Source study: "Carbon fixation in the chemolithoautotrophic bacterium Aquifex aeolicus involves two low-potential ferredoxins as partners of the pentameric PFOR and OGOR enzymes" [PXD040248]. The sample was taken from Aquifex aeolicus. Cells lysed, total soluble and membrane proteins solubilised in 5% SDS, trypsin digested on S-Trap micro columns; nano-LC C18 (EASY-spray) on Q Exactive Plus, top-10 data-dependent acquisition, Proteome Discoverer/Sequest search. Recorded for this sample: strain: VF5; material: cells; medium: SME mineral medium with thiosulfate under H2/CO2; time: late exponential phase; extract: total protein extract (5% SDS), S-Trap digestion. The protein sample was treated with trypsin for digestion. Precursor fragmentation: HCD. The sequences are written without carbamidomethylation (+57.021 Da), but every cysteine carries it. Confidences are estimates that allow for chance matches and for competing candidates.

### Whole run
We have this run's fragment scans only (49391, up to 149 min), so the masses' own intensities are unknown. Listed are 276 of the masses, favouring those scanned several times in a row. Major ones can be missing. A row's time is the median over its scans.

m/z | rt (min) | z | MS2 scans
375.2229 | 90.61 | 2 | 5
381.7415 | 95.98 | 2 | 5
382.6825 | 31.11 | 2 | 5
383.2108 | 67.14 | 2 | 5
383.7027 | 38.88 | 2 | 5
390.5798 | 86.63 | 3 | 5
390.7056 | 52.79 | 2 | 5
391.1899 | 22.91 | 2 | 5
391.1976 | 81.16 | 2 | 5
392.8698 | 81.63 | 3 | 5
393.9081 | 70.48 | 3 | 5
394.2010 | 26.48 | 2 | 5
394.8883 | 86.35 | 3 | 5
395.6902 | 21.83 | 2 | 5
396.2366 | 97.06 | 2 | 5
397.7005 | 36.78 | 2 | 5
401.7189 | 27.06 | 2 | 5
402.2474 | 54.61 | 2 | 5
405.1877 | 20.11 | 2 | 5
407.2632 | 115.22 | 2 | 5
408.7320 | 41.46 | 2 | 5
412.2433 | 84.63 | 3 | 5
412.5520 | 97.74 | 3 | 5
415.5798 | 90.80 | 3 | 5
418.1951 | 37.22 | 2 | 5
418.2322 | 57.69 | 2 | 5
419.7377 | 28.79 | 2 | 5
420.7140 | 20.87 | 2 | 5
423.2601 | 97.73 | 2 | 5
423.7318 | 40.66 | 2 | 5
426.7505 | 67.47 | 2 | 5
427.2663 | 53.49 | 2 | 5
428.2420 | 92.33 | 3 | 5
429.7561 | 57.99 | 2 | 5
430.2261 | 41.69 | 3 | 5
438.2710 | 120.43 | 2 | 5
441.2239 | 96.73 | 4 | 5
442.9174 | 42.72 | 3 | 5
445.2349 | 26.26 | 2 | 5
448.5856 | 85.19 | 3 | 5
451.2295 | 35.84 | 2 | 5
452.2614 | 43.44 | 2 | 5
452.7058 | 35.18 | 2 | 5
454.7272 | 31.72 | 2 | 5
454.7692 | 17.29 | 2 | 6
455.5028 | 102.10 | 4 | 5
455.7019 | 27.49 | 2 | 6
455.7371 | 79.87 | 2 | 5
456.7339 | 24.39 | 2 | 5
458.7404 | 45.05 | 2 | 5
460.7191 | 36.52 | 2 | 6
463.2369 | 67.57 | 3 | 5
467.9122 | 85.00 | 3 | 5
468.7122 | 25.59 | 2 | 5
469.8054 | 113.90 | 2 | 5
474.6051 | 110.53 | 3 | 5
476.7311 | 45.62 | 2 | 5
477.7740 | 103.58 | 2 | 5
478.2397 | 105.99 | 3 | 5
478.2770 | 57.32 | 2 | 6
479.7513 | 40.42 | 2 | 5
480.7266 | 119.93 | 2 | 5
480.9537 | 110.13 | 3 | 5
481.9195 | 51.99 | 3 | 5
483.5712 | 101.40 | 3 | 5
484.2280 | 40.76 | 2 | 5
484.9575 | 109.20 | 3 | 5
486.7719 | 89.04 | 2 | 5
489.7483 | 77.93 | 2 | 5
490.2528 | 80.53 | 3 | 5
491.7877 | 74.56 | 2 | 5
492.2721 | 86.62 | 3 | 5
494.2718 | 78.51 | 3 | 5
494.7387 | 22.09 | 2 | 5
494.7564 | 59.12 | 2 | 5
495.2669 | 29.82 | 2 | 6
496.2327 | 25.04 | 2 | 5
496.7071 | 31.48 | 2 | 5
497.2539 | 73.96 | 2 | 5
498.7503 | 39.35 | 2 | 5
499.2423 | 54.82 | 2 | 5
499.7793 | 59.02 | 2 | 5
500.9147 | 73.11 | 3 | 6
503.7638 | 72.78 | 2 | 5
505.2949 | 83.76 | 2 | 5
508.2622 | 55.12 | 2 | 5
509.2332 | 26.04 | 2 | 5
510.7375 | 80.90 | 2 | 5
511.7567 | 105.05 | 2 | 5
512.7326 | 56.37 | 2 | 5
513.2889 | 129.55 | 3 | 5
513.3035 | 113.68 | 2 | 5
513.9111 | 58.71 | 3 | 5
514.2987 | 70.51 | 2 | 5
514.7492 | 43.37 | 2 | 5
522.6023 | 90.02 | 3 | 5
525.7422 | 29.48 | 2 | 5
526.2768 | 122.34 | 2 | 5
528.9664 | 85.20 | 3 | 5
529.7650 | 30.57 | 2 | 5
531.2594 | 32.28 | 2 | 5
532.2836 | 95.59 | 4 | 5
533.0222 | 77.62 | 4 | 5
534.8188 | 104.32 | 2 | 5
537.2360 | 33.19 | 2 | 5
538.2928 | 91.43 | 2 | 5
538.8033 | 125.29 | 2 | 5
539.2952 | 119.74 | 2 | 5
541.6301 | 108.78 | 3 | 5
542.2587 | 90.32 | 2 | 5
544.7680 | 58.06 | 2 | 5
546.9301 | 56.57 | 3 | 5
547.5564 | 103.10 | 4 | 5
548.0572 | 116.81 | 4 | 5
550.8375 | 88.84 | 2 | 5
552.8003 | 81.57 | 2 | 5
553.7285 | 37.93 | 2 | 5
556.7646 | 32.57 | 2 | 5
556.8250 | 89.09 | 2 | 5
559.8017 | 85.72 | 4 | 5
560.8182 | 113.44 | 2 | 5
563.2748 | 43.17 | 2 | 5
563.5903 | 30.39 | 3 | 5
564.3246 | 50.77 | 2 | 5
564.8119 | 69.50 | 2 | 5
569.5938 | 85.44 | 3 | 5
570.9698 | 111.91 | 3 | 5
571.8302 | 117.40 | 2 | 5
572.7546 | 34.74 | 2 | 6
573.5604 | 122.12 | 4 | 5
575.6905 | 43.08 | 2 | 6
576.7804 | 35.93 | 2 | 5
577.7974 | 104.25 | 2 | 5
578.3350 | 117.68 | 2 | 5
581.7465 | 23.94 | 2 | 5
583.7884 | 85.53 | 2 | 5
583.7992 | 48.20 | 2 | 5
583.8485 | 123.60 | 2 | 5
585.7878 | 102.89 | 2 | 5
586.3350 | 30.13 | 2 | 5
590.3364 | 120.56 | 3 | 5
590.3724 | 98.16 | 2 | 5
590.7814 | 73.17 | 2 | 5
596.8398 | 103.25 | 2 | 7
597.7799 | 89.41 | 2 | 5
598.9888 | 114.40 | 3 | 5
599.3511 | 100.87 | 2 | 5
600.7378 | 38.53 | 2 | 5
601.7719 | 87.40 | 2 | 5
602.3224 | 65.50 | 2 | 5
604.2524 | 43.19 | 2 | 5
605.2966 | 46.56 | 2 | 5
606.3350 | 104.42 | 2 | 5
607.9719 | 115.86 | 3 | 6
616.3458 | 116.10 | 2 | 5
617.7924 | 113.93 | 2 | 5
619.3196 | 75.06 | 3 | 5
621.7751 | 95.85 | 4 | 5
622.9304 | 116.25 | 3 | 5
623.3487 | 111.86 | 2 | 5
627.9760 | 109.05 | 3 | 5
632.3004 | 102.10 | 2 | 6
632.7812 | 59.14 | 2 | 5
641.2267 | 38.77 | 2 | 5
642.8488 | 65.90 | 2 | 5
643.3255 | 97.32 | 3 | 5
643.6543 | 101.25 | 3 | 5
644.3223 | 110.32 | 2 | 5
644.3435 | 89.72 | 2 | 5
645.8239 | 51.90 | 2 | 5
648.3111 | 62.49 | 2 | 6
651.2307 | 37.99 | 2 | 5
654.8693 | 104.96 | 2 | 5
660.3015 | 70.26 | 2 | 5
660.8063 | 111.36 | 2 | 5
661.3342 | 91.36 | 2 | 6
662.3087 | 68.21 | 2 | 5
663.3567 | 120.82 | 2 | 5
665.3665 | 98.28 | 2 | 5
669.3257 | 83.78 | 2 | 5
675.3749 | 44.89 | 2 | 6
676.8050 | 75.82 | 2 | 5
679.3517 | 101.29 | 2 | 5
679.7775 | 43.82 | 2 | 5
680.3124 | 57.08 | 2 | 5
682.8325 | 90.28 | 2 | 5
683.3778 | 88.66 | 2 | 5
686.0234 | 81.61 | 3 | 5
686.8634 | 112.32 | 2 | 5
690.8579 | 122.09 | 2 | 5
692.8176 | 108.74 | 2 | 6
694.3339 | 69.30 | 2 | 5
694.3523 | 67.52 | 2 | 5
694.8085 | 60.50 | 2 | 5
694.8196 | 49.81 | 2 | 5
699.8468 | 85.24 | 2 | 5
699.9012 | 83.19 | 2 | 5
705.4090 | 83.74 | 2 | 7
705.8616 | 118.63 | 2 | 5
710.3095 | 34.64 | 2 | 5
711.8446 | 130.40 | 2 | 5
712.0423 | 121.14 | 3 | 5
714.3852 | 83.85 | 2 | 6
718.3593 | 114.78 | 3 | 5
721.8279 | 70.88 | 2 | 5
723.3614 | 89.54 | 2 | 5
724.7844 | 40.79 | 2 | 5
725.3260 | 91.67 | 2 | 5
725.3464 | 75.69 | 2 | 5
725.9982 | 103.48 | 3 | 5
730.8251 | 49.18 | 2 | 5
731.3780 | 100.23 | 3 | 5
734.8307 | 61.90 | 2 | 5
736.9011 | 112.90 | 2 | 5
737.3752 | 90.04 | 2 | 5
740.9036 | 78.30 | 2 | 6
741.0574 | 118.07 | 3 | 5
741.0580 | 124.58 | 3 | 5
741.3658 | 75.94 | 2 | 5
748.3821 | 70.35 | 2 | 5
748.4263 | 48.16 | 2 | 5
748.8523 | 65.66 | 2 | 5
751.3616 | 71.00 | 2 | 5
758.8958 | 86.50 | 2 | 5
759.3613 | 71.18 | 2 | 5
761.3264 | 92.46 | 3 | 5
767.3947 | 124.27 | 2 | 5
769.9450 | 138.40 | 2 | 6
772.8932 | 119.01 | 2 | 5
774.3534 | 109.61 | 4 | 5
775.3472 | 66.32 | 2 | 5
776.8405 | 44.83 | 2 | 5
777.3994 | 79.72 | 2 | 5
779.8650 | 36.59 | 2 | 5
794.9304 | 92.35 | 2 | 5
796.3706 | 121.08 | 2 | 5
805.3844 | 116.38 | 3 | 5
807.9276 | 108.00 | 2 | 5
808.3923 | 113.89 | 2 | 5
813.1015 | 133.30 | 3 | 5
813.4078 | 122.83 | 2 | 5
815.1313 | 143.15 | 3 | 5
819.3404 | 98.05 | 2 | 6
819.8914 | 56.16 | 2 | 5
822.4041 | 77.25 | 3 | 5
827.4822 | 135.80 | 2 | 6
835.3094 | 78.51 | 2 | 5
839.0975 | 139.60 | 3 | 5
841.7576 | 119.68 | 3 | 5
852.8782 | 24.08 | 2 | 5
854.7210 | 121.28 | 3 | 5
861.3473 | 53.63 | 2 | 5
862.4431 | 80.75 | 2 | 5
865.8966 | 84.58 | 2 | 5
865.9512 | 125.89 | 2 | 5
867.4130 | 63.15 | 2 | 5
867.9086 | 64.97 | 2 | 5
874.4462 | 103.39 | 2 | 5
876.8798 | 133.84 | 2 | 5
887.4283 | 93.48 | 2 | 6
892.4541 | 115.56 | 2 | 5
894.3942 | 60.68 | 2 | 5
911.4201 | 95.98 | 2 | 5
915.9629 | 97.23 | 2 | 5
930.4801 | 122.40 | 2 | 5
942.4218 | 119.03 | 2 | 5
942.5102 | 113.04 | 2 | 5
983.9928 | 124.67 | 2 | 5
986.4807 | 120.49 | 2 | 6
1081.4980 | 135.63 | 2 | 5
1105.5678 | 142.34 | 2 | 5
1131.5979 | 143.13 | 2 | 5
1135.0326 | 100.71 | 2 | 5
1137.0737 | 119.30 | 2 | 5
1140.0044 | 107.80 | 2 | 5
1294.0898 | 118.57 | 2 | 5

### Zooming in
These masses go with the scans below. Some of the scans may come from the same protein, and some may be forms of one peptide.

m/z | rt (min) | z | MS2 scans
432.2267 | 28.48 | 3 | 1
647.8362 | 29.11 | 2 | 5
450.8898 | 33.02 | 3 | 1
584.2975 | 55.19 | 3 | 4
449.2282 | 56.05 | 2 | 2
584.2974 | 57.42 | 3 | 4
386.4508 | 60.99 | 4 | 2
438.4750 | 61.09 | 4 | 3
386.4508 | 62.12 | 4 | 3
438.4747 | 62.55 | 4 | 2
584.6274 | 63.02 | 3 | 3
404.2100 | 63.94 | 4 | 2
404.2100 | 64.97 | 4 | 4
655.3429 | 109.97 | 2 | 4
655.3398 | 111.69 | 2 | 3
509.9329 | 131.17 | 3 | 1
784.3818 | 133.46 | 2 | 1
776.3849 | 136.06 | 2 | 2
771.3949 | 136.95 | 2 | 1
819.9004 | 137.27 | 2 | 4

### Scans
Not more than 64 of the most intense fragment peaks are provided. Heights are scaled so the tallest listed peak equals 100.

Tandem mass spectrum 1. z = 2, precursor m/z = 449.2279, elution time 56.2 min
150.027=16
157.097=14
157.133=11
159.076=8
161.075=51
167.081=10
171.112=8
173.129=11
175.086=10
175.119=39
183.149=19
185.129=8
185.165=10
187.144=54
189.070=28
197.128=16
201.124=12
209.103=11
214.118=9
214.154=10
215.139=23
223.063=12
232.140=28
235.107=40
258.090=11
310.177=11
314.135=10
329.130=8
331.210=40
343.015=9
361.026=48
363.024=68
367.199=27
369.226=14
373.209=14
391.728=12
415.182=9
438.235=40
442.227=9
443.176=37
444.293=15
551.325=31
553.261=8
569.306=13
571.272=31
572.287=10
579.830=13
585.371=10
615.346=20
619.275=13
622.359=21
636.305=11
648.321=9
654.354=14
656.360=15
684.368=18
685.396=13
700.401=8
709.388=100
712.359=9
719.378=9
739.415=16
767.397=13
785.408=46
Fragment matches: y2+ +YK at 310.177; y3+ +G at 367.199; y4+ +A at 438.235; y5+ +I at 551.325; y6+ +A at 622.359; y7+ +S at 709.388; b2+ +GM at 189.070; b3-H2O+ at 258.090; b4-H2O+ at 329.130; a2+ at 161.075
Ranked matches: {"GMSAIAGYK": "almost certain, 99%"}

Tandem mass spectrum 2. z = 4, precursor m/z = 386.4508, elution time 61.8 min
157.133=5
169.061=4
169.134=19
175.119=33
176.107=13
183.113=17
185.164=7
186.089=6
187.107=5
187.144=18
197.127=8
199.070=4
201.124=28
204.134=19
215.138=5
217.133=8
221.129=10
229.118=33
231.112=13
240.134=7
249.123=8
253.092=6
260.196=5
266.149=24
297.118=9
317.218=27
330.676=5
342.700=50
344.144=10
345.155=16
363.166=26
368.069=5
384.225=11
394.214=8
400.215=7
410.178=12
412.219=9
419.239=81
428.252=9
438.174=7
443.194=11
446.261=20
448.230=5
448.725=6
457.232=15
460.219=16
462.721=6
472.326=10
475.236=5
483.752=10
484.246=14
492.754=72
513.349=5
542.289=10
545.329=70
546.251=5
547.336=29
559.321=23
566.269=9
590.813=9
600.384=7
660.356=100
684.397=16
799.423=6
Fragment matches: y1+ +R at 175.119; y3+ +PF at 419.239; y4+ +K at 547.336; y5+ +H at 684.397; y5++ at 342.700; y6+ +D at 799.423; y6++ at 400.215; y7++ +N at 457.232; y8++ +A at 492.754; y9++ +V at 542.289; y10++ +P at 590.813; y10+++ at 394.214; b2+ +FT at 249.123; b3+ +N at 363.166; b4+ +P at 460.219; y7-H2O++ at 448.230; y7-NH3++ at 448.725; y8-H2O++ at 483.752; y8-NH3++ at 484.246; b2-H2O+ at 231.112; b3-H2O+ at 345.155; b4-NH3+ at 443.194; a2+ at 221.129; internal PV-CO at 169.134; internal AN at 186.089; internal PV at 197.127; internal DH at 253.092; internal TNPV at 412.219; internal ANDH at 438.174
Ranked matches: {"FTNPVANDHKPFR": "almost certain, 99%"}

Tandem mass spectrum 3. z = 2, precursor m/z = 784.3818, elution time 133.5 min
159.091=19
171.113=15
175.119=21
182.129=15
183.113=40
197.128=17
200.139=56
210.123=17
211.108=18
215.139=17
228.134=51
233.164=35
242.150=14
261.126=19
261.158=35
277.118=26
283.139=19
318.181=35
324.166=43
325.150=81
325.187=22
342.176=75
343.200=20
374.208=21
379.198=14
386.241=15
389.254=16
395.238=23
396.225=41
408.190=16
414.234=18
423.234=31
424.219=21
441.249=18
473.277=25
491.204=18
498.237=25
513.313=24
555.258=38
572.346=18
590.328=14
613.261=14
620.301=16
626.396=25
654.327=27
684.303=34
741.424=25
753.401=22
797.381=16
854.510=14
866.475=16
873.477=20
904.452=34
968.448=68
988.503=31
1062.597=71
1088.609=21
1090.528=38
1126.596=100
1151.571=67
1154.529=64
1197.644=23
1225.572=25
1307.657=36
Fragment matches: y4+ at 498.237; y5+ +D at 613.261; y6+ +A at 684.303; y7+ +I at 797.381; y9+ +GN at 968.448; y10+ +W at 1154.529; y11+ +A at 1225.572; b3+ +AGL at 242.150; b4+ +T at 343.200; b5+ +A at 414.234; y6-CH4SO+ at 620.301; y9-CH4SO+ at 904.452; y10-CH4SO+ at 1090.528; b4-H2O+ at 325.187; b5-H2O+ at 396.225; a5+ at 386.241; imm W at 159.091
Ranked matches: {"AGLTAWGNIADGM(+15.99)FK": "almost certain, 99%"}

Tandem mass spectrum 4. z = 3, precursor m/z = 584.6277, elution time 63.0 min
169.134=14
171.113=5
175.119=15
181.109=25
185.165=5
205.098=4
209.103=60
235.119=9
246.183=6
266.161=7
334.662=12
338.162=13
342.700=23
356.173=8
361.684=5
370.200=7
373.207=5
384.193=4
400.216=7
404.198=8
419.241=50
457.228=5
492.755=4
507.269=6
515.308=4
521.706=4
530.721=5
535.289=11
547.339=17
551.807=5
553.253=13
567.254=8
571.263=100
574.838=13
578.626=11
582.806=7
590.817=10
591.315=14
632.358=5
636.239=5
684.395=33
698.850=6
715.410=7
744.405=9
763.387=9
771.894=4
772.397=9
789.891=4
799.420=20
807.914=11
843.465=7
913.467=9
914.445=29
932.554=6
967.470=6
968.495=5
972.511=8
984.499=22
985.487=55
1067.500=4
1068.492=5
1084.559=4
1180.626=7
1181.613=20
Against scan 2, this peptide measures about 209.09 Da heavier. Shared peaks include scan 2's y1+, y3+, y4+, y5+, y5++, y6+ and y6++.
Fragment matches: y1+ +R at 175.119; y3+ +PF at 419.241; y4+ +K at 547.339; y5+ +H at 684.395; y5++ at 342.700; y6+ +D at 799.420; y6++ at 400.216; y7+ +N(+0.98) at 914.445; y8+ +A at 985.487; y9+ +V at 1084.559; y10+ +P at 1181.613; y10++ at 591.315; y12++ +TN at 698.850; y13++ +F at 772.397; y14++ +A at 807.914; b2+ +HA at 209.103; b3+ +F at 356.173; b4+ +T at 457.228; b5+ +N at 571.263; b6++ +P at 334.662; b7++ +V at 384.193; b10+ +AN(+0.98)D at 1068.492; y8-H2O+ at 967.470; y13-H2O++ at 763.387; b3-H2O+ at 338.162; b5-H2O+ at 553.253; a2+ at 181.109; p-H2O+++ at 578.626; internal VA at 171.113; internal HK at 266.161
Ranked matches: {"HAFTNPVAN(+0.98)DHKPFR": "highly likely, 90%", "HAFTNPVANDHKPFR via the M+1 peak": "less likely, 5%"}
A deamidated peptide is hard to tell from a heavier isotope of the unmodified one.

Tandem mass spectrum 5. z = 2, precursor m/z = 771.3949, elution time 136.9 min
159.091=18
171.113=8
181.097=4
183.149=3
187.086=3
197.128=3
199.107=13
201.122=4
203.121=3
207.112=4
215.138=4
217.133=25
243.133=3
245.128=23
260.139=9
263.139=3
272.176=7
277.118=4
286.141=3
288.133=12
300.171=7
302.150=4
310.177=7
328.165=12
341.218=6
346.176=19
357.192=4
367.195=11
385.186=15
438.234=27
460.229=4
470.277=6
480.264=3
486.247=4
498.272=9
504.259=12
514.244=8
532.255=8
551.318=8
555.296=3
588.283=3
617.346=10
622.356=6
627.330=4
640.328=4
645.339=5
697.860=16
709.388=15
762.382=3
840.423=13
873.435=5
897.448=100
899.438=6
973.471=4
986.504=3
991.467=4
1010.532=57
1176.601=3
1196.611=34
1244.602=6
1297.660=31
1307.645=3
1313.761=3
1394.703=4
Compared with scan 1, the neutral mass is about 644.33 Da heavier. Shared peaks include that scan's y2+, y3+, y4+, y5+, y6+ and y7+.
Fragment matches: y2+ +YK at 310.177; y3+ +G at 367.195; y4+ +A at 438.234; y5+ +I at 551.318; y6+ +A at 622.356; y7+ +S at 709.388; y8+ +M at 840.423; y9+ +G at 897.448; y10+ +L at 1010.532; y11+ +W at 1196.611; y12+ +T at 1297.660; y13+ +P at 1394.703; y13++ at 697.860; b2+ +FP at 245.128; b3+ +T at 346.176; b4+ +W at 532.255; b5+ +L at 645.339; b9+ at 991.467; y12-H2O++ at 640.328; b3-H2O+ at 328.165; b4-H2O+ at 514.244; b5-H2O+ at 627.330; a2+ at 217.133; a4+ at 504.259; a5+ at 617.346; p-H2O++ at 762.382; internal LG at 171.113; internal PT-H2O at 181.097; internal PT at 199.107; internal TW-CO at 260.139; internal WL-CO at 272.176; internal TW at 288.133; internal WL at 300.171; internal WLG at 357.192; internal PTW at 385.186; internal PTWL at 498.272; imm W at 159.091
Ranked matches: {"FPTWLGMSAIAGYK": "almost certain, 99%"}

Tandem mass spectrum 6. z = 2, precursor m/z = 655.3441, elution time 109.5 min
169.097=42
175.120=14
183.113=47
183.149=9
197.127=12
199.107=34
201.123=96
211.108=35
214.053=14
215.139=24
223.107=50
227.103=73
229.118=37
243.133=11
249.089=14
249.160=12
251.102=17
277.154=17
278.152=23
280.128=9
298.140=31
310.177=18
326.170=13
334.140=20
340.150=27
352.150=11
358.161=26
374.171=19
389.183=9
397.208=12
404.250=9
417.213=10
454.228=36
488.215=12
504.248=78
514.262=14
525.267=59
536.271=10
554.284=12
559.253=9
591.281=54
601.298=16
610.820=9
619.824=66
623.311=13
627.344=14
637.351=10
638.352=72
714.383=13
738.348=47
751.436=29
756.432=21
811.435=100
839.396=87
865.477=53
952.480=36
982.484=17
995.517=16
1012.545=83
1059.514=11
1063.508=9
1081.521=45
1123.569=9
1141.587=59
Fragment matches: y2+ +YK at 310.177; y3+ +S at 397.208; y4+ +G at 454.228; y5+ +A at 525.267; y6+ +I at 638.352; y7+ +I at 751.436; y8+ +N at 865.477; y9+ +F at 1012.545; y10+ +E at 1141.587; y11++ +P at 619.824; b2+ +AP at 169.097; b3+ +E at 298.140; b5+ +FN at 559.253; y9-NH3+ at 995.517; y10-H2O+ at 1123.569; y11-H2O++ at 610.820; b3-H2O+ at 280.128; internal PEF at 374.171; internal PEFN at 488.215; internal EFNI at 504.248; internal PEFNI at 601.298; internal PEFNII at 714.383
Ranked matches: {"APEFNIIAGSYK": "almost certain, 99%"}

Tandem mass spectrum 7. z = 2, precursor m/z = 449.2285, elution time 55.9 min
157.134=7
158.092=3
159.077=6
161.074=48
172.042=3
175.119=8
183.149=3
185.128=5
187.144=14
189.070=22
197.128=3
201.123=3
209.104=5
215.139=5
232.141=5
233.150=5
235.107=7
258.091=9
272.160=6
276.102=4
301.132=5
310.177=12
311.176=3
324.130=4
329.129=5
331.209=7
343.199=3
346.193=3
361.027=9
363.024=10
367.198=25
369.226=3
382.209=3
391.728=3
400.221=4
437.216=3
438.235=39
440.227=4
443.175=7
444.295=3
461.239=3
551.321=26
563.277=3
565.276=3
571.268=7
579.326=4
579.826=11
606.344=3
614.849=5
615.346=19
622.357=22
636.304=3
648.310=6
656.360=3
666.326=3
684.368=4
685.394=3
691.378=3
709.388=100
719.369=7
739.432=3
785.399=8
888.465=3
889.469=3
Same precursor as scan 1 and at about the same time. The peaks in common include scan 1's b2+, y2+, y3+, y4+, y5+, y6+ and y7+.
Fragment matches: y2+ +YK at 310.177; y3+ +G at 367.198; y4+ +A at 438.235; y5+ +I at 551.321; y6+ +A at 622.357; y7+ +S at 709.388; b2+ +GM at 189.070; b3+ +S at 276.102; y7-H2O+ at 691.378; y7-H2O++ at 346.193; b3-H2O+ at 258.091; b4-H2O+ at 329.129; a2+ at 161.074; p-H2O++ at 440.227; internal AI-CO at 157.134; internal SA at 159.077; internal AI at 185.128; internal SAI at 272.160; internal SAIA at 343.199
Ranked matches: {"GMSAIAGYK": "almost certain, 99%"}

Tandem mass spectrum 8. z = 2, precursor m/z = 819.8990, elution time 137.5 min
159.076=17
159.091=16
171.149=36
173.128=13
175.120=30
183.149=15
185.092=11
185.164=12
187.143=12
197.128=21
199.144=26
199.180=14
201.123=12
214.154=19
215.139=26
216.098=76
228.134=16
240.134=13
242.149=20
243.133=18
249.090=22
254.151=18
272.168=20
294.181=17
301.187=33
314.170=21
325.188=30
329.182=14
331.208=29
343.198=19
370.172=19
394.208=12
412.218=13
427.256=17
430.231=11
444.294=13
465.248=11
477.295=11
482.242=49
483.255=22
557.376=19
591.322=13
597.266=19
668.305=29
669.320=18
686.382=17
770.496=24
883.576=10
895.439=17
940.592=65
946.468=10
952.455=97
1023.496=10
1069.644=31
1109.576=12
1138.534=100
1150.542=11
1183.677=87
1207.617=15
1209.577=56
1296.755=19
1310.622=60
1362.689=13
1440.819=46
Fragment matches: y2+ +FK at 294.181; y4+ +GM at 482.242; y5+ +D at 597.266; y6+ +A at 668.305; y8+ +NI at 895.439; y9+ +G at 952.455; y10+ +W at 1138.534; y11+ +A at 1209.577; y12+ +T at 1310.622; b2+ +SA at 159.076; b3+ +G at 216.098; b4+ +L at 329.182; b5+ +T at 430.231; b5-H2O+ at 412.218; b6-H2O+ at 483.255; a4+ at 301.187; internal AGL at 242.149; internal AGLT at 343.198; imm W at 159.091
Ranked matches: {"SAGLTAWGNIADGMFK": "almost certain, 99%"}

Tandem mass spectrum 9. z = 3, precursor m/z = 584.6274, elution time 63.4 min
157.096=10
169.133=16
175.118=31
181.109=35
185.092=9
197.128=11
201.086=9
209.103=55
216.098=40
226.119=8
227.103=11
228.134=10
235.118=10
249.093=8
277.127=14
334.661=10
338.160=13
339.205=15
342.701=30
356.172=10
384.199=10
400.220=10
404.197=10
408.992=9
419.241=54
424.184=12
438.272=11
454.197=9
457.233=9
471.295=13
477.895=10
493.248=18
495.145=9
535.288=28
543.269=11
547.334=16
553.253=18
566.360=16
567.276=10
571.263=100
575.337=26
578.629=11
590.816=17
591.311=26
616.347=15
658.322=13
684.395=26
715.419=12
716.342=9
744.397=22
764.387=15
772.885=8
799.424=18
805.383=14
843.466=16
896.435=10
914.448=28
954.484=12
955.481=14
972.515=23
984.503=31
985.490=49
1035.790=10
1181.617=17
Same precursor as scan 4 and at about the same time. Recurring here: that scan's y5+, y5++, y6+, y6++, y7+, y8+, y10+ and y10++.
Fragment matches: y1+ +R at 175.118; y3+ +PF at 419.241; y4+ +K at 547.334; y5+ +H at 684.395; y5++ at 342.701; y6+ +D at 799.424; y6++ at 400.220; y7+ +N(+0.98) at 914.448; y8+ +A at 985.490; y8++ at 493.248; y10+ +PV at 1181.617; y10++ at 591.311; b2+ +HA at 209.103; b3+ +F at 356.172; b5+ +TN at 571.263; b6++ +P at 334.661; b7++ +V at 384.199; y7-H2O+ at 896.435; b3-H2O+ at 338.160; b5-H2O+ at 553.253; b5-H2O++ at 277.127; b12-H2O++ at 658.322; a2+ at 181.109; a5+ at 543.269; p-H2O+++ at 578.629; internal PV-CO at 169.133; internal PV at 197.128; internal TN at 216.098
Ranked matches: {"HAFTNPVAN(+0.98)DHKPFR": "almost certain, 98%"}

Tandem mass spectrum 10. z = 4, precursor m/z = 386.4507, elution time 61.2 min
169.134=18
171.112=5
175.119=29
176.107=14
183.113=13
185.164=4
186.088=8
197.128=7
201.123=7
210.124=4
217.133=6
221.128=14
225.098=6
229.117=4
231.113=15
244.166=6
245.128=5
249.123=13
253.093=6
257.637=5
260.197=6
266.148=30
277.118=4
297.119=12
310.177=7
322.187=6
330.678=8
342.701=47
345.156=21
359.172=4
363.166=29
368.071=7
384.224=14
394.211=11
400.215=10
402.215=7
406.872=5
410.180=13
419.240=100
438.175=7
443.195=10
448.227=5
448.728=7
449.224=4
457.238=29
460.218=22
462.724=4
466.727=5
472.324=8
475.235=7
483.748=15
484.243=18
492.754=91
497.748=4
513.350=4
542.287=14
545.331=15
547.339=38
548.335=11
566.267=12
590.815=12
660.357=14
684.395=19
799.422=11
The same precursor as scan 2. The peaks in common include that scan's y5++, y6+, y6++, y7++, y8++, y9++, y10++ and y10+++.
Fragment matches: y1+ +R at 175.119; y2+ +F at 322.187; y3+ +P at 419.240; y3++ at 210.124; y4+ +K at 547.339; y5+ +H at 684.395; y5++ at 342.701; y6+ +D at 799.422; y6++ at 400.215; y7++ +N at 457.238; y8++ +A at 492.754; y9++ +V at 542.287; y10++ +P at 590.815; y10+++ at 394.211; b2+ +FT at 249.123; b3+ +N at 363.166; b4+ +P at 460.218; y3-NH3+ at 402.215; y7-H2O++ at 448.227; y8-H2O++ at 483.748; y8-NH3++ at 484.243; b2-H2O+ at 231.113; b3-H2O+ at 345.156; b4-NH3+ at 443.195; a2+ at 221.128; internal PV-CO at 169.134; internal VA at 171.112; internal AN at 186.088; internal PV at 197.128; internal PF-CO at 217.133; internal DH-CO at 225.098; internal PF at 245.128; internal DH at 253.093; internal ANDH at 438.175
Ranked matches: {"FTNPVANDHKPFR": "almost certain, 99%"}

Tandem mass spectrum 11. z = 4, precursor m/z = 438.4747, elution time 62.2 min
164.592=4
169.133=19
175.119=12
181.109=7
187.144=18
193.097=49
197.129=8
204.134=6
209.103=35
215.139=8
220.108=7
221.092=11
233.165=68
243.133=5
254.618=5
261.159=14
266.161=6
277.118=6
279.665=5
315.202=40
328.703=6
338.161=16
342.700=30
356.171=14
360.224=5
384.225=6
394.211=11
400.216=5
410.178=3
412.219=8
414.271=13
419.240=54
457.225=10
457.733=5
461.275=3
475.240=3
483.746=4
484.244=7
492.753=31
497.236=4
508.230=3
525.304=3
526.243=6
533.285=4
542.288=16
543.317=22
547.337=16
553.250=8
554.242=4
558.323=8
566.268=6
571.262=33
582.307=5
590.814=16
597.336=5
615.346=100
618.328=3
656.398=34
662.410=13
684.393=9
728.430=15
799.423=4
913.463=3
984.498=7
Against scan 9, this peptide measures about 0.99 Da lighter. The peaks in common include scan 9's b5+, y1+, y3+, y4+, y5+, y5++, y6+ and y6++. Moved by the same mass, divided by the ion's charge: scan 9's y7+ to 913.463, y8+ to 984.498, y8++ to 492.753, y10++ to 590.814.
Fragment matches: y1+ +R at 175.119; y3+ +PF at 419.240; y4+ +K at 547.337; y5+ +H at 684.393; y5++ at 342.700; y6+ +D at 799.423; y6++ at 400.216; y7+ +N at 913.463; y8+ +A at 984.498; y8++ at 492.753; y9++ +V at 542.288; y10++ +P at 590.814; y10+++ at 394.211; b2+ +HA at 209.103; b3+ +F at 356.171; b5+ +TN at 571.262; y8-H2O++ at 483.746; y8-NH3++ at 484.244; y9-H2O++ at 533.285; y10-NH3++ at 582.307; b3-H2O+ at 338.161; b4-H2O++ at 220.108; b5-H2O+ at 553.250; a2+ at 181.109; internal PV-CO at 169.133; internal PV at 197.129; internal HK at 266.161; internal TNPV at 412.219; internal PVAND at 497.236
Ranked matches: {"HAFTNPVANDHKPFR": "almost certain, 99%"}

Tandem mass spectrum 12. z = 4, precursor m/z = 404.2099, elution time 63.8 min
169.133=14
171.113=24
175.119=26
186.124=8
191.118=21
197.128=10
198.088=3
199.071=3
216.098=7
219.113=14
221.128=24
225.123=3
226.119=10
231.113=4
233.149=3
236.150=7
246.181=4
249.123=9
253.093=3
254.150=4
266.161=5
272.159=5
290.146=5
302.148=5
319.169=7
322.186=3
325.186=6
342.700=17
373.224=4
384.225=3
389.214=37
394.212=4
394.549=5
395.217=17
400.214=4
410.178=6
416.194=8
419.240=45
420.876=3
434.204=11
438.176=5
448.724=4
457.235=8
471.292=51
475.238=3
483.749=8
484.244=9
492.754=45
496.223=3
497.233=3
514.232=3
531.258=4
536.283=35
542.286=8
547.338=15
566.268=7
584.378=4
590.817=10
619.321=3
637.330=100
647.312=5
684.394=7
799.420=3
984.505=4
Against scan 2, the neutral mass is about 71.04 Da heavier. The peaks in common include scan 2's y5++, y6+, y6++, y7++, y8++, y9++, y10++ and y10+++. Moved by the same mass: that scan's b3+ to 434.204 (b4+ here), b4+ to 531.258 (b5+ here).
Fragment matches: y1+ +R at 175.119; y2+ +F at 322.186; y3+ +P at 419.240; y4+ +K at 547.338; y5+ +H at 684.394; y5++ at 342.700; y6+ +D at 799.420; y6++ at 400.214; y7++ +N at 457.235; y8+ +A at 984.505; y8++ at 492.754; y9++ +V at 542.286; y10++ +P at 590.817; y10+++ at 394.212; b2+ +AF at 219.113; b4+ +TN at 434.204; b5+ +P at 531.258; y7-NH3++ at 448.724; y8-H2O++ at 483.749; y8-NH3++ at 484.244; b3-H2O+ at 302.148; b4-H2O+ at 416.194; b5-NH3+ at 514.232; a2+ at 191.118; internal KPF at 373.224; internal ANDH at 438.176; internal PVAND at 497.233; y10+++ isotope at 394.549
Ranked matches: {"AFTNPVANDHKPFR": "almost certain, 99%"}

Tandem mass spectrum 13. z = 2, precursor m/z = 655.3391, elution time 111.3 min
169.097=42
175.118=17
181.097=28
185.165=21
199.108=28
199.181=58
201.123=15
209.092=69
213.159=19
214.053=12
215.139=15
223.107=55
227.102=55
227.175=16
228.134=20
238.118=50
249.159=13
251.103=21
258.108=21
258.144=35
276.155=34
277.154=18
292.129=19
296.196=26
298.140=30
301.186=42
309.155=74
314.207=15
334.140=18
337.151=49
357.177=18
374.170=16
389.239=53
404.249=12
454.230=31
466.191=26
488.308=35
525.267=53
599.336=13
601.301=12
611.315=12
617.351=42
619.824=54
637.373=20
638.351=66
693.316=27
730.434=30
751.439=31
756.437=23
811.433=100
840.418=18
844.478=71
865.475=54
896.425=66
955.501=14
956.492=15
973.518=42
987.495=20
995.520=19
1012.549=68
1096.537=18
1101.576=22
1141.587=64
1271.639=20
The same precursor as scan 6, but 2 min later. Shared peaks include that scan's y4+, y5+, y6+, y7+, y8+, y9+, y10+ and y11++.
Fragment matches: y4+ at 454.230; y5+ +A at 525.267; y6+ +I at 638.351; y7+ +I at 751.439; y8+ +N at 865.475; y9+ +F at 1012.549; y10+ +E at 1141.587; y11++ +P at 619.824; b2+ +AP at 169.097; b3+ +E at 298.140; y9-NH3+ at 995.520; y11-NH3++ at 611.315; internal PEF at 374.170; internal PEFNI at 601.301
Ranked matches: {"APEFNIIAGSYK": "highly likely, 90%"}

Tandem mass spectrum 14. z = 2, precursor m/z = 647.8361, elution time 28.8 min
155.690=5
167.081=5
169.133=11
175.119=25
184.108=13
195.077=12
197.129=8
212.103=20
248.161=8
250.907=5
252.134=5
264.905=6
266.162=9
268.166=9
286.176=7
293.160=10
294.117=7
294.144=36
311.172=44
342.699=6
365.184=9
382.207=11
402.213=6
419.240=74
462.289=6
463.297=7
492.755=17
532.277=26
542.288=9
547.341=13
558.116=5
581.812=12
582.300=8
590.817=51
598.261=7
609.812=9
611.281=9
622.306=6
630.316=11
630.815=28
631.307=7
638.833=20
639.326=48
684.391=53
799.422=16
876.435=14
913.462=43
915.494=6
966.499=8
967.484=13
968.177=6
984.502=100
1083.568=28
Relative to scan 10, the neutral mass is about 248.12 Da lighter. Recurring here: scan 10's y3+, y4+, y5+, y5++, y6+, y8++, y9++ and y10++. Shifted by that mass: scan 10's b4+ to 212.103 (b2+ here).
Fragment matches: y1+ +R at 175.119; y3+ +PF at 419.240; y4+ +K at 547.341; y5+ +H at 684.391; y5++ at 342.699; y6+ +D at 799.422; y7+ +N at 913.462; y8+ +A at 984.502; y8++ at 492.755; y9+ +V at 1083.568; y9++ at 542.288; y10++ +P at 590.817; b2+ +NP at 212.103; b3+ +V at 311.172; b4+ +A at 382.207; b6+ +ND at 611.281; b8+ +HK at 876.435; y3-NH3+ at 402.213; y8-H2O+ at 966.499; y8-NH3+ at 967.484; y10-H2O++ at 581.812; y10-NH3++ at 582.300; b2-NH3+ at 195.077; b3-H2O+ at 293.160; b3-NH3+ at 294.144; b4-NH3+ at 365.184; a2+ at 184.108; p-H2O++ at 638.833; p-NH3++ at 639.326; internal PV-CO at 169.133; internal PV at 197.129; internal HK at 266.162; internal PVA at 268.166
Ranked matches: {"NPVANDHKPFR": "almost certain, 99%"}

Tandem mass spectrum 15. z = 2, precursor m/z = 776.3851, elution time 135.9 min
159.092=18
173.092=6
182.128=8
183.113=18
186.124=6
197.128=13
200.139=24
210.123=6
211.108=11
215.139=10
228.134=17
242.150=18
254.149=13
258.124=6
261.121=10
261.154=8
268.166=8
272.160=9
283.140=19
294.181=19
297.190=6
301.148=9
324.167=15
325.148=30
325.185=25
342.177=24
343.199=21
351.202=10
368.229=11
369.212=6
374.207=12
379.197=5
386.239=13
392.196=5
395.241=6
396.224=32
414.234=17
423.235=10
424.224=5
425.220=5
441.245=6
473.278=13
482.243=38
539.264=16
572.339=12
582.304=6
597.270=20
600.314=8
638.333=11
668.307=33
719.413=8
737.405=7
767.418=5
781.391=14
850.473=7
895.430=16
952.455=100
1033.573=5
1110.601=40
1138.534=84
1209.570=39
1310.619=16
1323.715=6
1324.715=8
Compared with scan 3, this peptide measures about 15.99 Da lighter. The peaks in common include scan 3's b3+, b4+ and b5+. Shifted by that mass: scan 3's y4+ to 482.243, y5+ to 597.270, y6+ to 668.307, y7+ to 781.391, y9+ to 952.455.
Fragment matches: y2+ +FK at 294.181; y3+ +M at 425.220; y4+ +G at 482.243; y5+ +D at 597.270; y6+ +A at 668.307; y7+ +I at 781.391; y8+ +N at 895.430; y9+ +G at 952.455; y10+ +W at 1138.534; y11+ +A at 1209.570; y12+ +T at 1310.619; b3+ +AGL at 242.150; b4+ +T at 343.199; b5+ +A at 414.234; b6+ +W at 600.314; b4-H2O+ at 325.185; b5-H2O+ at 396.224; b6-H2O+ at 582.304; a5+ at 386.239; internal TA at 173.092; internal LT-H2O at 197.128; internal NI-CO at 200.139; internal LT at 215.139; internal NI at 228.134; internal GLT-H2O at 254.149; internal AW at 258.124; internal GLT at 272.160; imm W at 159.092
Ranked matches: {"AGLTAWGNIADGMFK": "almost certain, 99%"}

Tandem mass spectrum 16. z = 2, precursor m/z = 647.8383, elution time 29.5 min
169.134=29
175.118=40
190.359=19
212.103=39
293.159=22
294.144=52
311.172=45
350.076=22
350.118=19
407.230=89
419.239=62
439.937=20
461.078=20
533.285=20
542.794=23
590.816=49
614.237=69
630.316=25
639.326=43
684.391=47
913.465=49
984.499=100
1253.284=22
The same precursor as scan 14. The peaks in common include that scan's b2+, b3+, y1+, y3+, y5+, y7+, y8+ and y10++.
Fragment matches: y1+ +R at 175.118; y3+ +PF at 419.239; y5+ +HK at 684.391; y7+ +ND at 913.465; y8+ +A at 984.499; y10++ +PV at 590.816; b2+ +NP at 212.103; b3+ +V at 311.172; y9-H2O++ at 533.285; b3-H2O+ at 293.159; b3-NH3+ at 294.144; p-NH3++ at 639.326
Ranked matches: {"NPVANDHKPFR": "almost certain, 99%"}

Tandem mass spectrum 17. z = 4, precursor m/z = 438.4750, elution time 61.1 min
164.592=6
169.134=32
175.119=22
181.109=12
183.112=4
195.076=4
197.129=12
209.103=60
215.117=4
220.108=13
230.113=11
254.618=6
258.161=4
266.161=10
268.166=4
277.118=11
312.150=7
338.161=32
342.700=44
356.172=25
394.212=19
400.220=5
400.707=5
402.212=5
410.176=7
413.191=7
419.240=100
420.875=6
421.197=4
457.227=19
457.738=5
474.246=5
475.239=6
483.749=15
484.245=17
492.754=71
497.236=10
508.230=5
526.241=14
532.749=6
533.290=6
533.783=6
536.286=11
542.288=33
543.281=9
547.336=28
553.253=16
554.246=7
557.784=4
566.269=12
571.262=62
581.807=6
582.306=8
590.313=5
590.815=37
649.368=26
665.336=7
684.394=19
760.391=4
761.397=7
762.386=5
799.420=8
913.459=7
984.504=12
Same precursor as scan 11. Shared peaks include that scan's y5++, y6+, y7+, y8+, y8++, y9++, y10++ and y10+++.
Fragment matches: y1+ +R at 175.119; y3+ +PF at 419.240; y4+ +K at 547.336; y5+ +H at 684.394; y5++ at 342.700; y6+ +D at 799.420; y7+ +N at 913.459; y8+ +A at 984.504; y8++ at 492.754; y9++ +V at 542.288; y10++ +P at 590.815; y10+++ at 394.212; b2+ +HA at 209.103; b3+ +F at 356.172; b5+ +TN at 571.262; y3-NH3+ at 402.212; y8-H2O++ at 483.749; y8-NH3++ at 484.245; y10-H2O++ at 581.807; y10-NH3++ at 582.306; b3-H2O+ at 338.161; b4-H2O++ at 220.108; b5-H2O+ at 553.253; a2+ at 181.109; internal PV-CO at 169.134; internal PV at 197.129; internal HK at 266.161; internal PVA at 268.166; internal PVAND at 497.236
Ranked matches: {"HAFTNPVANDHKPFR": "almost certain, 99%"}

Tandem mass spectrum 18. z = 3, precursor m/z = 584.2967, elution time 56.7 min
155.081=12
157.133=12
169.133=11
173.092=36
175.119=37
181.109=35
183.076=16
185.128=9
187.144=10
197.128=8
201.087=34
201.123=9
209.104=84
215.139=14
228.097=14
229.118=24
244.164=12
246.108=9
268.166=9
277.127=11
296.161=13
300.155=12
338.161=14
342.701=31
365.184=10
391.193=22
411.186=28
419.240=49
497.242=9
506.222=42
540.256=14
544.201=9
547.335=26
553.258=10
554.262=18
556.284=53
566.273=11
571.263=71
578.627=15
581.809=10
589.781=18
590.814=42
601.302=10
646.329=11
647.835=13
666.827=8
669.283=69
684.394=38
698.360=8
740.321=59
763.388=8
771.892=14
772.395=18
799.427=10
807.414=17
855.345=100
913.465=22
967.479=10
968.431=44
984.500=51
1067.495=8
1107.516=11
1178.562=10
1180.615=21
Same neutral mass as scan 11, in a different charge state, but 5 min earlier. Recurring here: that scan's y3+, y4+, y5+, y5++, y6+, y7+, y8+ and y10++.
Fragment matches: y1+ +R at 175.119; y3+ +PF at 419.240; y4+ +K at 547.335; y5+ +H at 684.394; y5++ at 342.701; y6+ +D at 799.427; y7+ +N at 913.465; y8+ +A at 984.500; y10+ +PV at 1180.615; y10++ at 590.814; y11++ +N at 647.835; y12++ +T at 698.360; y13++ +F at 771.892; y14++ +A at 807.414; b2+ +HA at 209.104; b5+ +FTN at 571.263; b10+ at 1067.495; b12++ +HK at 666.827; y8-NH3+ at 967.479; y10-H2O++ at 581.809; y13-NH3++ at 763.388; b3-H2O+ at 338.161; b5-H2O++ at 277.127; a2+ at 181.109; p-NH3+++ at 578.627; internal PV-CO at 169.133; internal PV at 197.128; internal PVA at 268.166; y13++ isotope at 772.395
Ranked matches: {"HAFTNPVANDHKPFR": "almost certain, 99%"}

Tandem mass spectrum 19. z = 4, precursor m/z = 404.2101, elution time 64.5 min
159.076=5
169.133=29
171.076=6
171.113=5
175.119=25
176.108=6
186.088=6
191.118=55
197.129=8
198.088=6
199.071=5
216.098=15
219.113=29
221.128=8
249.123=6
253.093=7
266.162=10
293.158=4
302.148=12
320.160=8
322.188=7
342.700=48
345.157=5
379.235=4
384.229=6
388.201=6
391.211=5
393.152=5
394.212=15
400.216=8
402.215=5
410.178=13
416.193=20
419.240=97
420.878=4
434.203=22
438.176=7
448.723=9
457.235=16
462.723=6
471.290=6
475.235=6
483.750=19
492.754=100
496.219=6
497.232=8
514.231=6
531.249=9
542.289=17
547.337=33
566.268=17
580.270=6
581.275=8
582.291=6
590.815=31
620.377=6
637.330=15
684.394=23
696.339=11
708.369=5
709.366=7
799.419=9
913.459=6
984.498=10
The same precursor as scan 12. Recurring here: that scan's y6+, y6++, y7++, y8+, y8++, y9++, y10++ and y10+++.
Fragment matches: y1+ +R at 175.119; y2+ +F at 322.188; y3+ +P at 419.240; y4+ +K at 547.337; y5+ +H at 684.394; y5++ at 342.700; y6+ +D at 799.419; y6++ at 400.216; y7+ +N at 913.459; y7++ at 457.235; y8+ +A at 984.498; y8++ at 492.754; y9++ +V at 542.289; y10++ +P at 590.815; y10+++ at 394.212; b2+ +AF at 219.113; b3+ +T at 320.160; b4+ +N at 434.203; y3-NH3+ at 402.215; y6-H2O++ at 391.211; y7-NH3++ at 448.723; y8-H2O++ at 483.750; b3-H2O+ at 302.148; b4-H2O+ at 416.193; b5-NH3+ at 514.231; a2+ at 191.118; internal PV-CO at 169.133; internal VA at 171.113; internal AN at 186.088; internal PV at 197.129; internal TN-H2O at 198.088; internal TN at 216.098; internal FT-CO at 221.128; internal FT at 249.123; internal DH at 253.093; internal HK at 266.162; internal ANDH at 438.176; internal PVAND at 497.232
Ranked matches: {"AFTNPVANDHKPFR": "almost certain, 99%"}

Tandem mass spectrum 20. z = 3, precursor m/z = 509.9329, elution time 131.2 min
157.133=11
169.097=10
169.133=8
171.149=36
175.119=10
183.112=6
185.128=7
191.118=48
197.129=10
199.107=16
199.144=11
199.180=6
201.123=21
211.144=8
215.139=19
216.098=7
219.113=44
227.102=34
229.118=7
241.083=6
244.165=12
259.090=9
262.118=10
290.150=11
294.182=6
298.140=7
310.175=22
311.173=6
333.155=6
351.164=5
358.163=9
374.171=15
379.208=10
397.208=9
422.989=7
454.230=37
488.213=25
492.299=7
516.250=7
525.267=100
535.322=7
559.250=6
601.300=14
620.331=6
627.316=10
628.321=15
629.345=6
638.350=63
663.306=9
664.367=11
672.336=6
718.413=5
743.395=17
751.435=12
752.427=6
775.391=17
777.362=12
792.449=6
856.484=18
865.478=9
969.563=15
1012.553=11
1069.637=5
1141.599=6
Compared with scan 6, this peptide measures about 218.10 Da heavier. Recurring here: that scan's y3+, y4+, y5+, y6+, y7+, y8+, y9+ and y10+. Shifted by that mass: that scan's b3+ to 516.250 (b5+ here), b5+ to 777.362 (b7+ here).
Fragment matches: y2+ +YK at 310.175; y3+ +S at 397.208; y3++ at 199.107; y4+ +G at 454.230; y5+ +A at 525.267; y6+ +I at 638.350; y7+ +I at 751.435; y8+ +N at 865.478; y9+ +F at 1012.553; y10+ +E at 1141.599; b2+ +AF at 219.113; b3+ +A at 290.150; b5+ +PE at 516.250; b7+ +FN at 777.362; a2+ at 191.118; internal IA-CO at 157.133; internal AP at 169.097; internal IA at 185.128; internal AGS at 216.098; internal PE at 227.102; internal FN at 262.118; internal APE at 298.140; internal PEF at 374.171; internal PEFN at 488.213; internal PEFNI at 601.300
Ranked matches: {"AFAPEFNIIAGSYK": "almost certain, 99%"}

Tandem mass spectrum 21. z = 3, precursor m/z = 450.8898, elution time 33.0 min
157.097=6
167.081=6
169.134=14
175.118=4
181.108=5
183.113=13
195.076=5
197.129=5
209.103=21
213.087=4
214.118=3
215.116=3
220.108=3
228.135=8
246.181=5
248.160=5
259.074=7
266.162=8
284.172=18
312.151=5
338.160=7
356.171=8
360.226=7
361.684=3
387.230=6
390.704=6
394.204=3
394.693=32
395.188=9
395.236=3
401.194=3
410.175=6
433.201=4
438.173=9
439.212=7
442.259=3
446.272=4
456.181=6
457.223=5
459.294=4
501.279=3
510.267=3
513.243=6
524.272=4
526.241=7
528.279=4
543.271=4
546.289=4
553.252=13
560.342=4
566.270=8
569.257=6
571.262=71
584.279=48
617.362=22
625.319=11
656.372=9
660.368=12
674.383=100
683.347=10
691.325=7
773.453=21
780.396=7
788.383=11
Against scan 18, this peptide measures about 400.22 Da lighter. Recurring here: scan 18's b2+ and b5+. Shifted by that mass, divided by the ion's charge: scan 18's y5+ to 284.172 (y2+ here), y7+ to 513.243 (y4+ here), y8+ to 584.279 (y5+ here), y10+ to 780.396 (y7+ here), y10++ to 390.704 (y7++ here).
Fragment matches: y2+ +HK at 284.172; y4+ +ND at 513.243; y5+ +A at 584.279; y6+ +V at 683.347; y7+ +P at 780.396; y7++ at 390.704; b2+ +HA at 209.103; b3+ +F at 356.171; b4+ +T at 457.223; b5+ +N at 571.262; y2-H2O+ at 266.162; y5-H2O+ at 566.270; b3-H2O+ at 338.160; b4-H2O+ at 439.212; b4-H2O++ at 220.108; b5-H2O+ at 553.252; a2+ at 181.108; a5+ at 543.271; internal ANDH at 438.173
Ranked matches: {"HAFTNPVANDHK": "almost certain, 99%"}

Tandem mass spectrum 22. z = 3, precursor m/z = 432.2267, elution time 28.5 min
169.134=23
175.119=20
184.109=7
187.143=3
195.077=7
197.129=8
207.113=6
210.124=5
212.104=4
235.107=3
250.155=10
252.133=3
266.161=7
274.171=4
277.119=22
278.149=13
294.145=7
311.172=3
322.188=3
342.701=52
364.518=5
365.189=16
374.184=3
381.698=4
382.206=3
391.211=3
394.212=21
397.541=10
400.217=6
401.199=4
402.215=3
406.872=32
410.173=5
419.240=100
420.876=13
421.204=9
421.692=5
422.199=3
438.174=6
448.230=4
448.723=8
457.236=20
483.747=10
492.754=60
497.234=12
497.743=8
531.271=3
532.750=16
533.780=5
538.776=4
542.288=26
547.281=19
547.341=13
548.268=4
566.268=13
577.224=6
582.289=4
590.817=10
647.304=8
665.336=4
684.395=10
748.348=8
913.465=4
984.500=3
The same neutral mass as scan 14, at another charge and at about the same time. The peaks in common include scan 14's y4+, y5+, y5++, y7+, y8+, y8++, y9++ and y10++.
Fragment matches: y1+ +R at 175.119; y2+ +F at 322.188; y3+ +P at 419.240; y3++ at 210.124; y4+ +K at 547.341; y4++ at 274.171; y5+ +H at 684.395; y5++ at 342.701; y6++ +D at 400.217; y7+ +N at 913.465; y7++ at 457.236; y8+ +A at 984.500; y8++ at 492.754; y9++ +V at 542.288; y10++ +P at 590.817; y10+++ at 394.212; b2+ +NP at 212.104; b3+ +V at 311.172; b4+ +A at 382.206; y3-NH3+ at 402.215; y6-H2O++ at 391.211; y7-H2O++ at 448.230; y7-NH3++ at 448.723; y8-H2O++ at 483.747; y9-NH3++ at 533.780; b2-NH3+ at 195.077; b3-NH3+ at 294.145; a2+ at 184.109; internal PV-CO at 169.134; internal PV at 197.129; internal HK at 266.161; internal ANDH at 438.174; internal PVAND at 497.234
Ranked matches: {"NPVANDHKPFR": "almost certain, 99%"}

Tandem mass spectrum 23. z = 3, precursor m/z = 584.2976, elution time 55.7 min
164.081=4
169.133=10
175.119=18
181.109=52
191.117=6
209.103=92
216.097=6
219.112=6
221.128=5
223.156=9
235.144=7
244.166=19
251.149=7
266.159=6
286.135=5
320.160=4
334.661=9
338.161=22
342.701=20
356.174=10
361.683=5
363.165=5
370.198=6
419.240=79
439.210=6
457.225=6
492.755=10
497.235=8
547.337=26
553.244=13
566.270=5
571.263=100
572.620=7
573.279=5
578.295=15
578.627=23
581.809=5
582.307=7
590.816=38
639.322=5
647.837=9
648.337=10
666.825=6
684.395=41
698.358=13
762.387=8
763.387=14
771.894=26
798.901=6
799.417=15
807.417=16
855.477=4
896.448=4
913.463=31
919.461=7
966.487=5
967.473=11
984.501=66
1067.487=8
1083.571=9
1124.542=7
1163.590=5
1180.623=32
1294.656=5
Same neutral mass as scan 17, at another charge, but 5 min earlier. Recurring here: that scan's y4+, y5+, y5++, y6+, y7+, y8+, y8++ and y10++.
Fragment matches: y1+ +R at 175.119; y3+ +PF at 419.240; y4+ +K at 547.337; y5+ +H at 684.395; y5++ at 342.701; y6+ +D at 799.417; y7+ +N at 913.463; y8+ +A at 984.501; y8++ at 492.755; y9+ +V at 1083.571; y10+ +P at 1180.623; y10++ at 590.816; y11+ +N at 1294.656; y11++ at 647.837; y12++ +T at 698.358; y13++ +F at 771.894; y14++ +A at 807.417; b2+ +HA at 209.103; b3+ +F at 356.174; b5+ +TN at 571.263; b5++ at 286.135; b6++ +P at 334.661; b10+ at 1067.487; b12++ +HK at 666.825; y8-H2O+ at 966.487; y8-NH3+ at 967.473; y10-NH3+ at 1163.590; y10-H2O++ at 581.809; y10-NH3++ at 582.307; y11-NH3++ at 639.322; y13-NH3++ at 763.387; y14-NH3++ at 798.901; b3-H2O+ at 338.161; b4-H2O+ at 439.210; a2+ at 181.109; p-H2O+++ at 578.295; p-NH3+++ at 578.627; internal AF-CO at 191.117; internal TN at 216.097; internal AF at 219.112; internal HK at 266.159; internal AFT at 320.160; internal FTN at 363.165; internal PVAND at 497.235; y11++ isotope at 648.337
Ranked matches: {"HAFTNPVANDHKPFR": "almost certain, 99%"}

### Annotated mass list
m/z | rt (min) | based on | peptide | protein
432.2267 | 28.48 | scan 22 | NPVANDHKPFR | Porin (O67714)
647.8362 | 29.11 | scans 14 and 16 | NPVANDHKPFR | Porin (O67714)
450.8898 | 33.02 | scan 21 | HAFTNPVANDHK | Porin (O67714)
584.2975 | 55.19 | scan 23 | HAFTNPVANDHKPFR | Porin (O67714)
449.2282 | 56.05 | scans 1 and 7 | GMSAIAGYK | Porin (O67714)
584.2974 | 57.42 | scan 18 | HAFTNPVANDHKPFR | Porin (O67714)
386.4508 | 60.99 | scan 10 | FTNPVANDHKPFR | Porin (O67714)
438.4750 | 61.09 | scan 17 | HAFTNPVANDHKPFR | Porin (O67714)
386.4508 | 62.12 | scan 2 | FTNPVANDHKPFR | Porin (O67714)
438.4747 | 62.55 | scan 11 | HAFTNPVANDHKPFR | Porin (O67714)
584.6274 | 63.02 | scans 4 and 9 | HAFTNPVAN(+0.98)DHKPFR | Porin (O67714)
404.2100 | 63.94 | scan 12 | AFTNPVANDHKPFR | Porin (O67714)
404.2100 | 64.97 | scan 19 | AFTNPVANDHKPFR | Porin (O67714)
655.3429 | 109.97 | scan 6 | APEFNIIAGSYK | Porin (O67714)
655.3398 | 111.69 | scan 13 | APEFNIIAGSYK | Porin (O67714)
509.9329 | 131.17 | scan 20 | AFAPEFNIIAGSYK | Porin (O67714)
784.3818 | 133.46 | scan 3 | AGLTAWGNIADGM(+15.99)FK | Porin (O67714)
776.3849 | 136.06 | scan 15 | AGLTAWGNIADGMFK | Porin (O67714)
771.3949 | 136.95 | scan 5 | FPTWLGMSAIAGYK | Porin (O67714)
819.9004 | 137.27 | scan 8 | SAGLTAWGNIADGMFK | Porin (O67714)

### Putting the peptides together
- Scans 1, 2, 3, 4, 5, 6, 7, 8, 9, 10, 11, 12, 13, 14, 15, 16, 17, 18, 19, 20, 21, 22 and 23: 11 peptides of Porin (aq_1862, O67714). These scans cover residues 108-121, 138-166 and 171-186 of its 385 residues.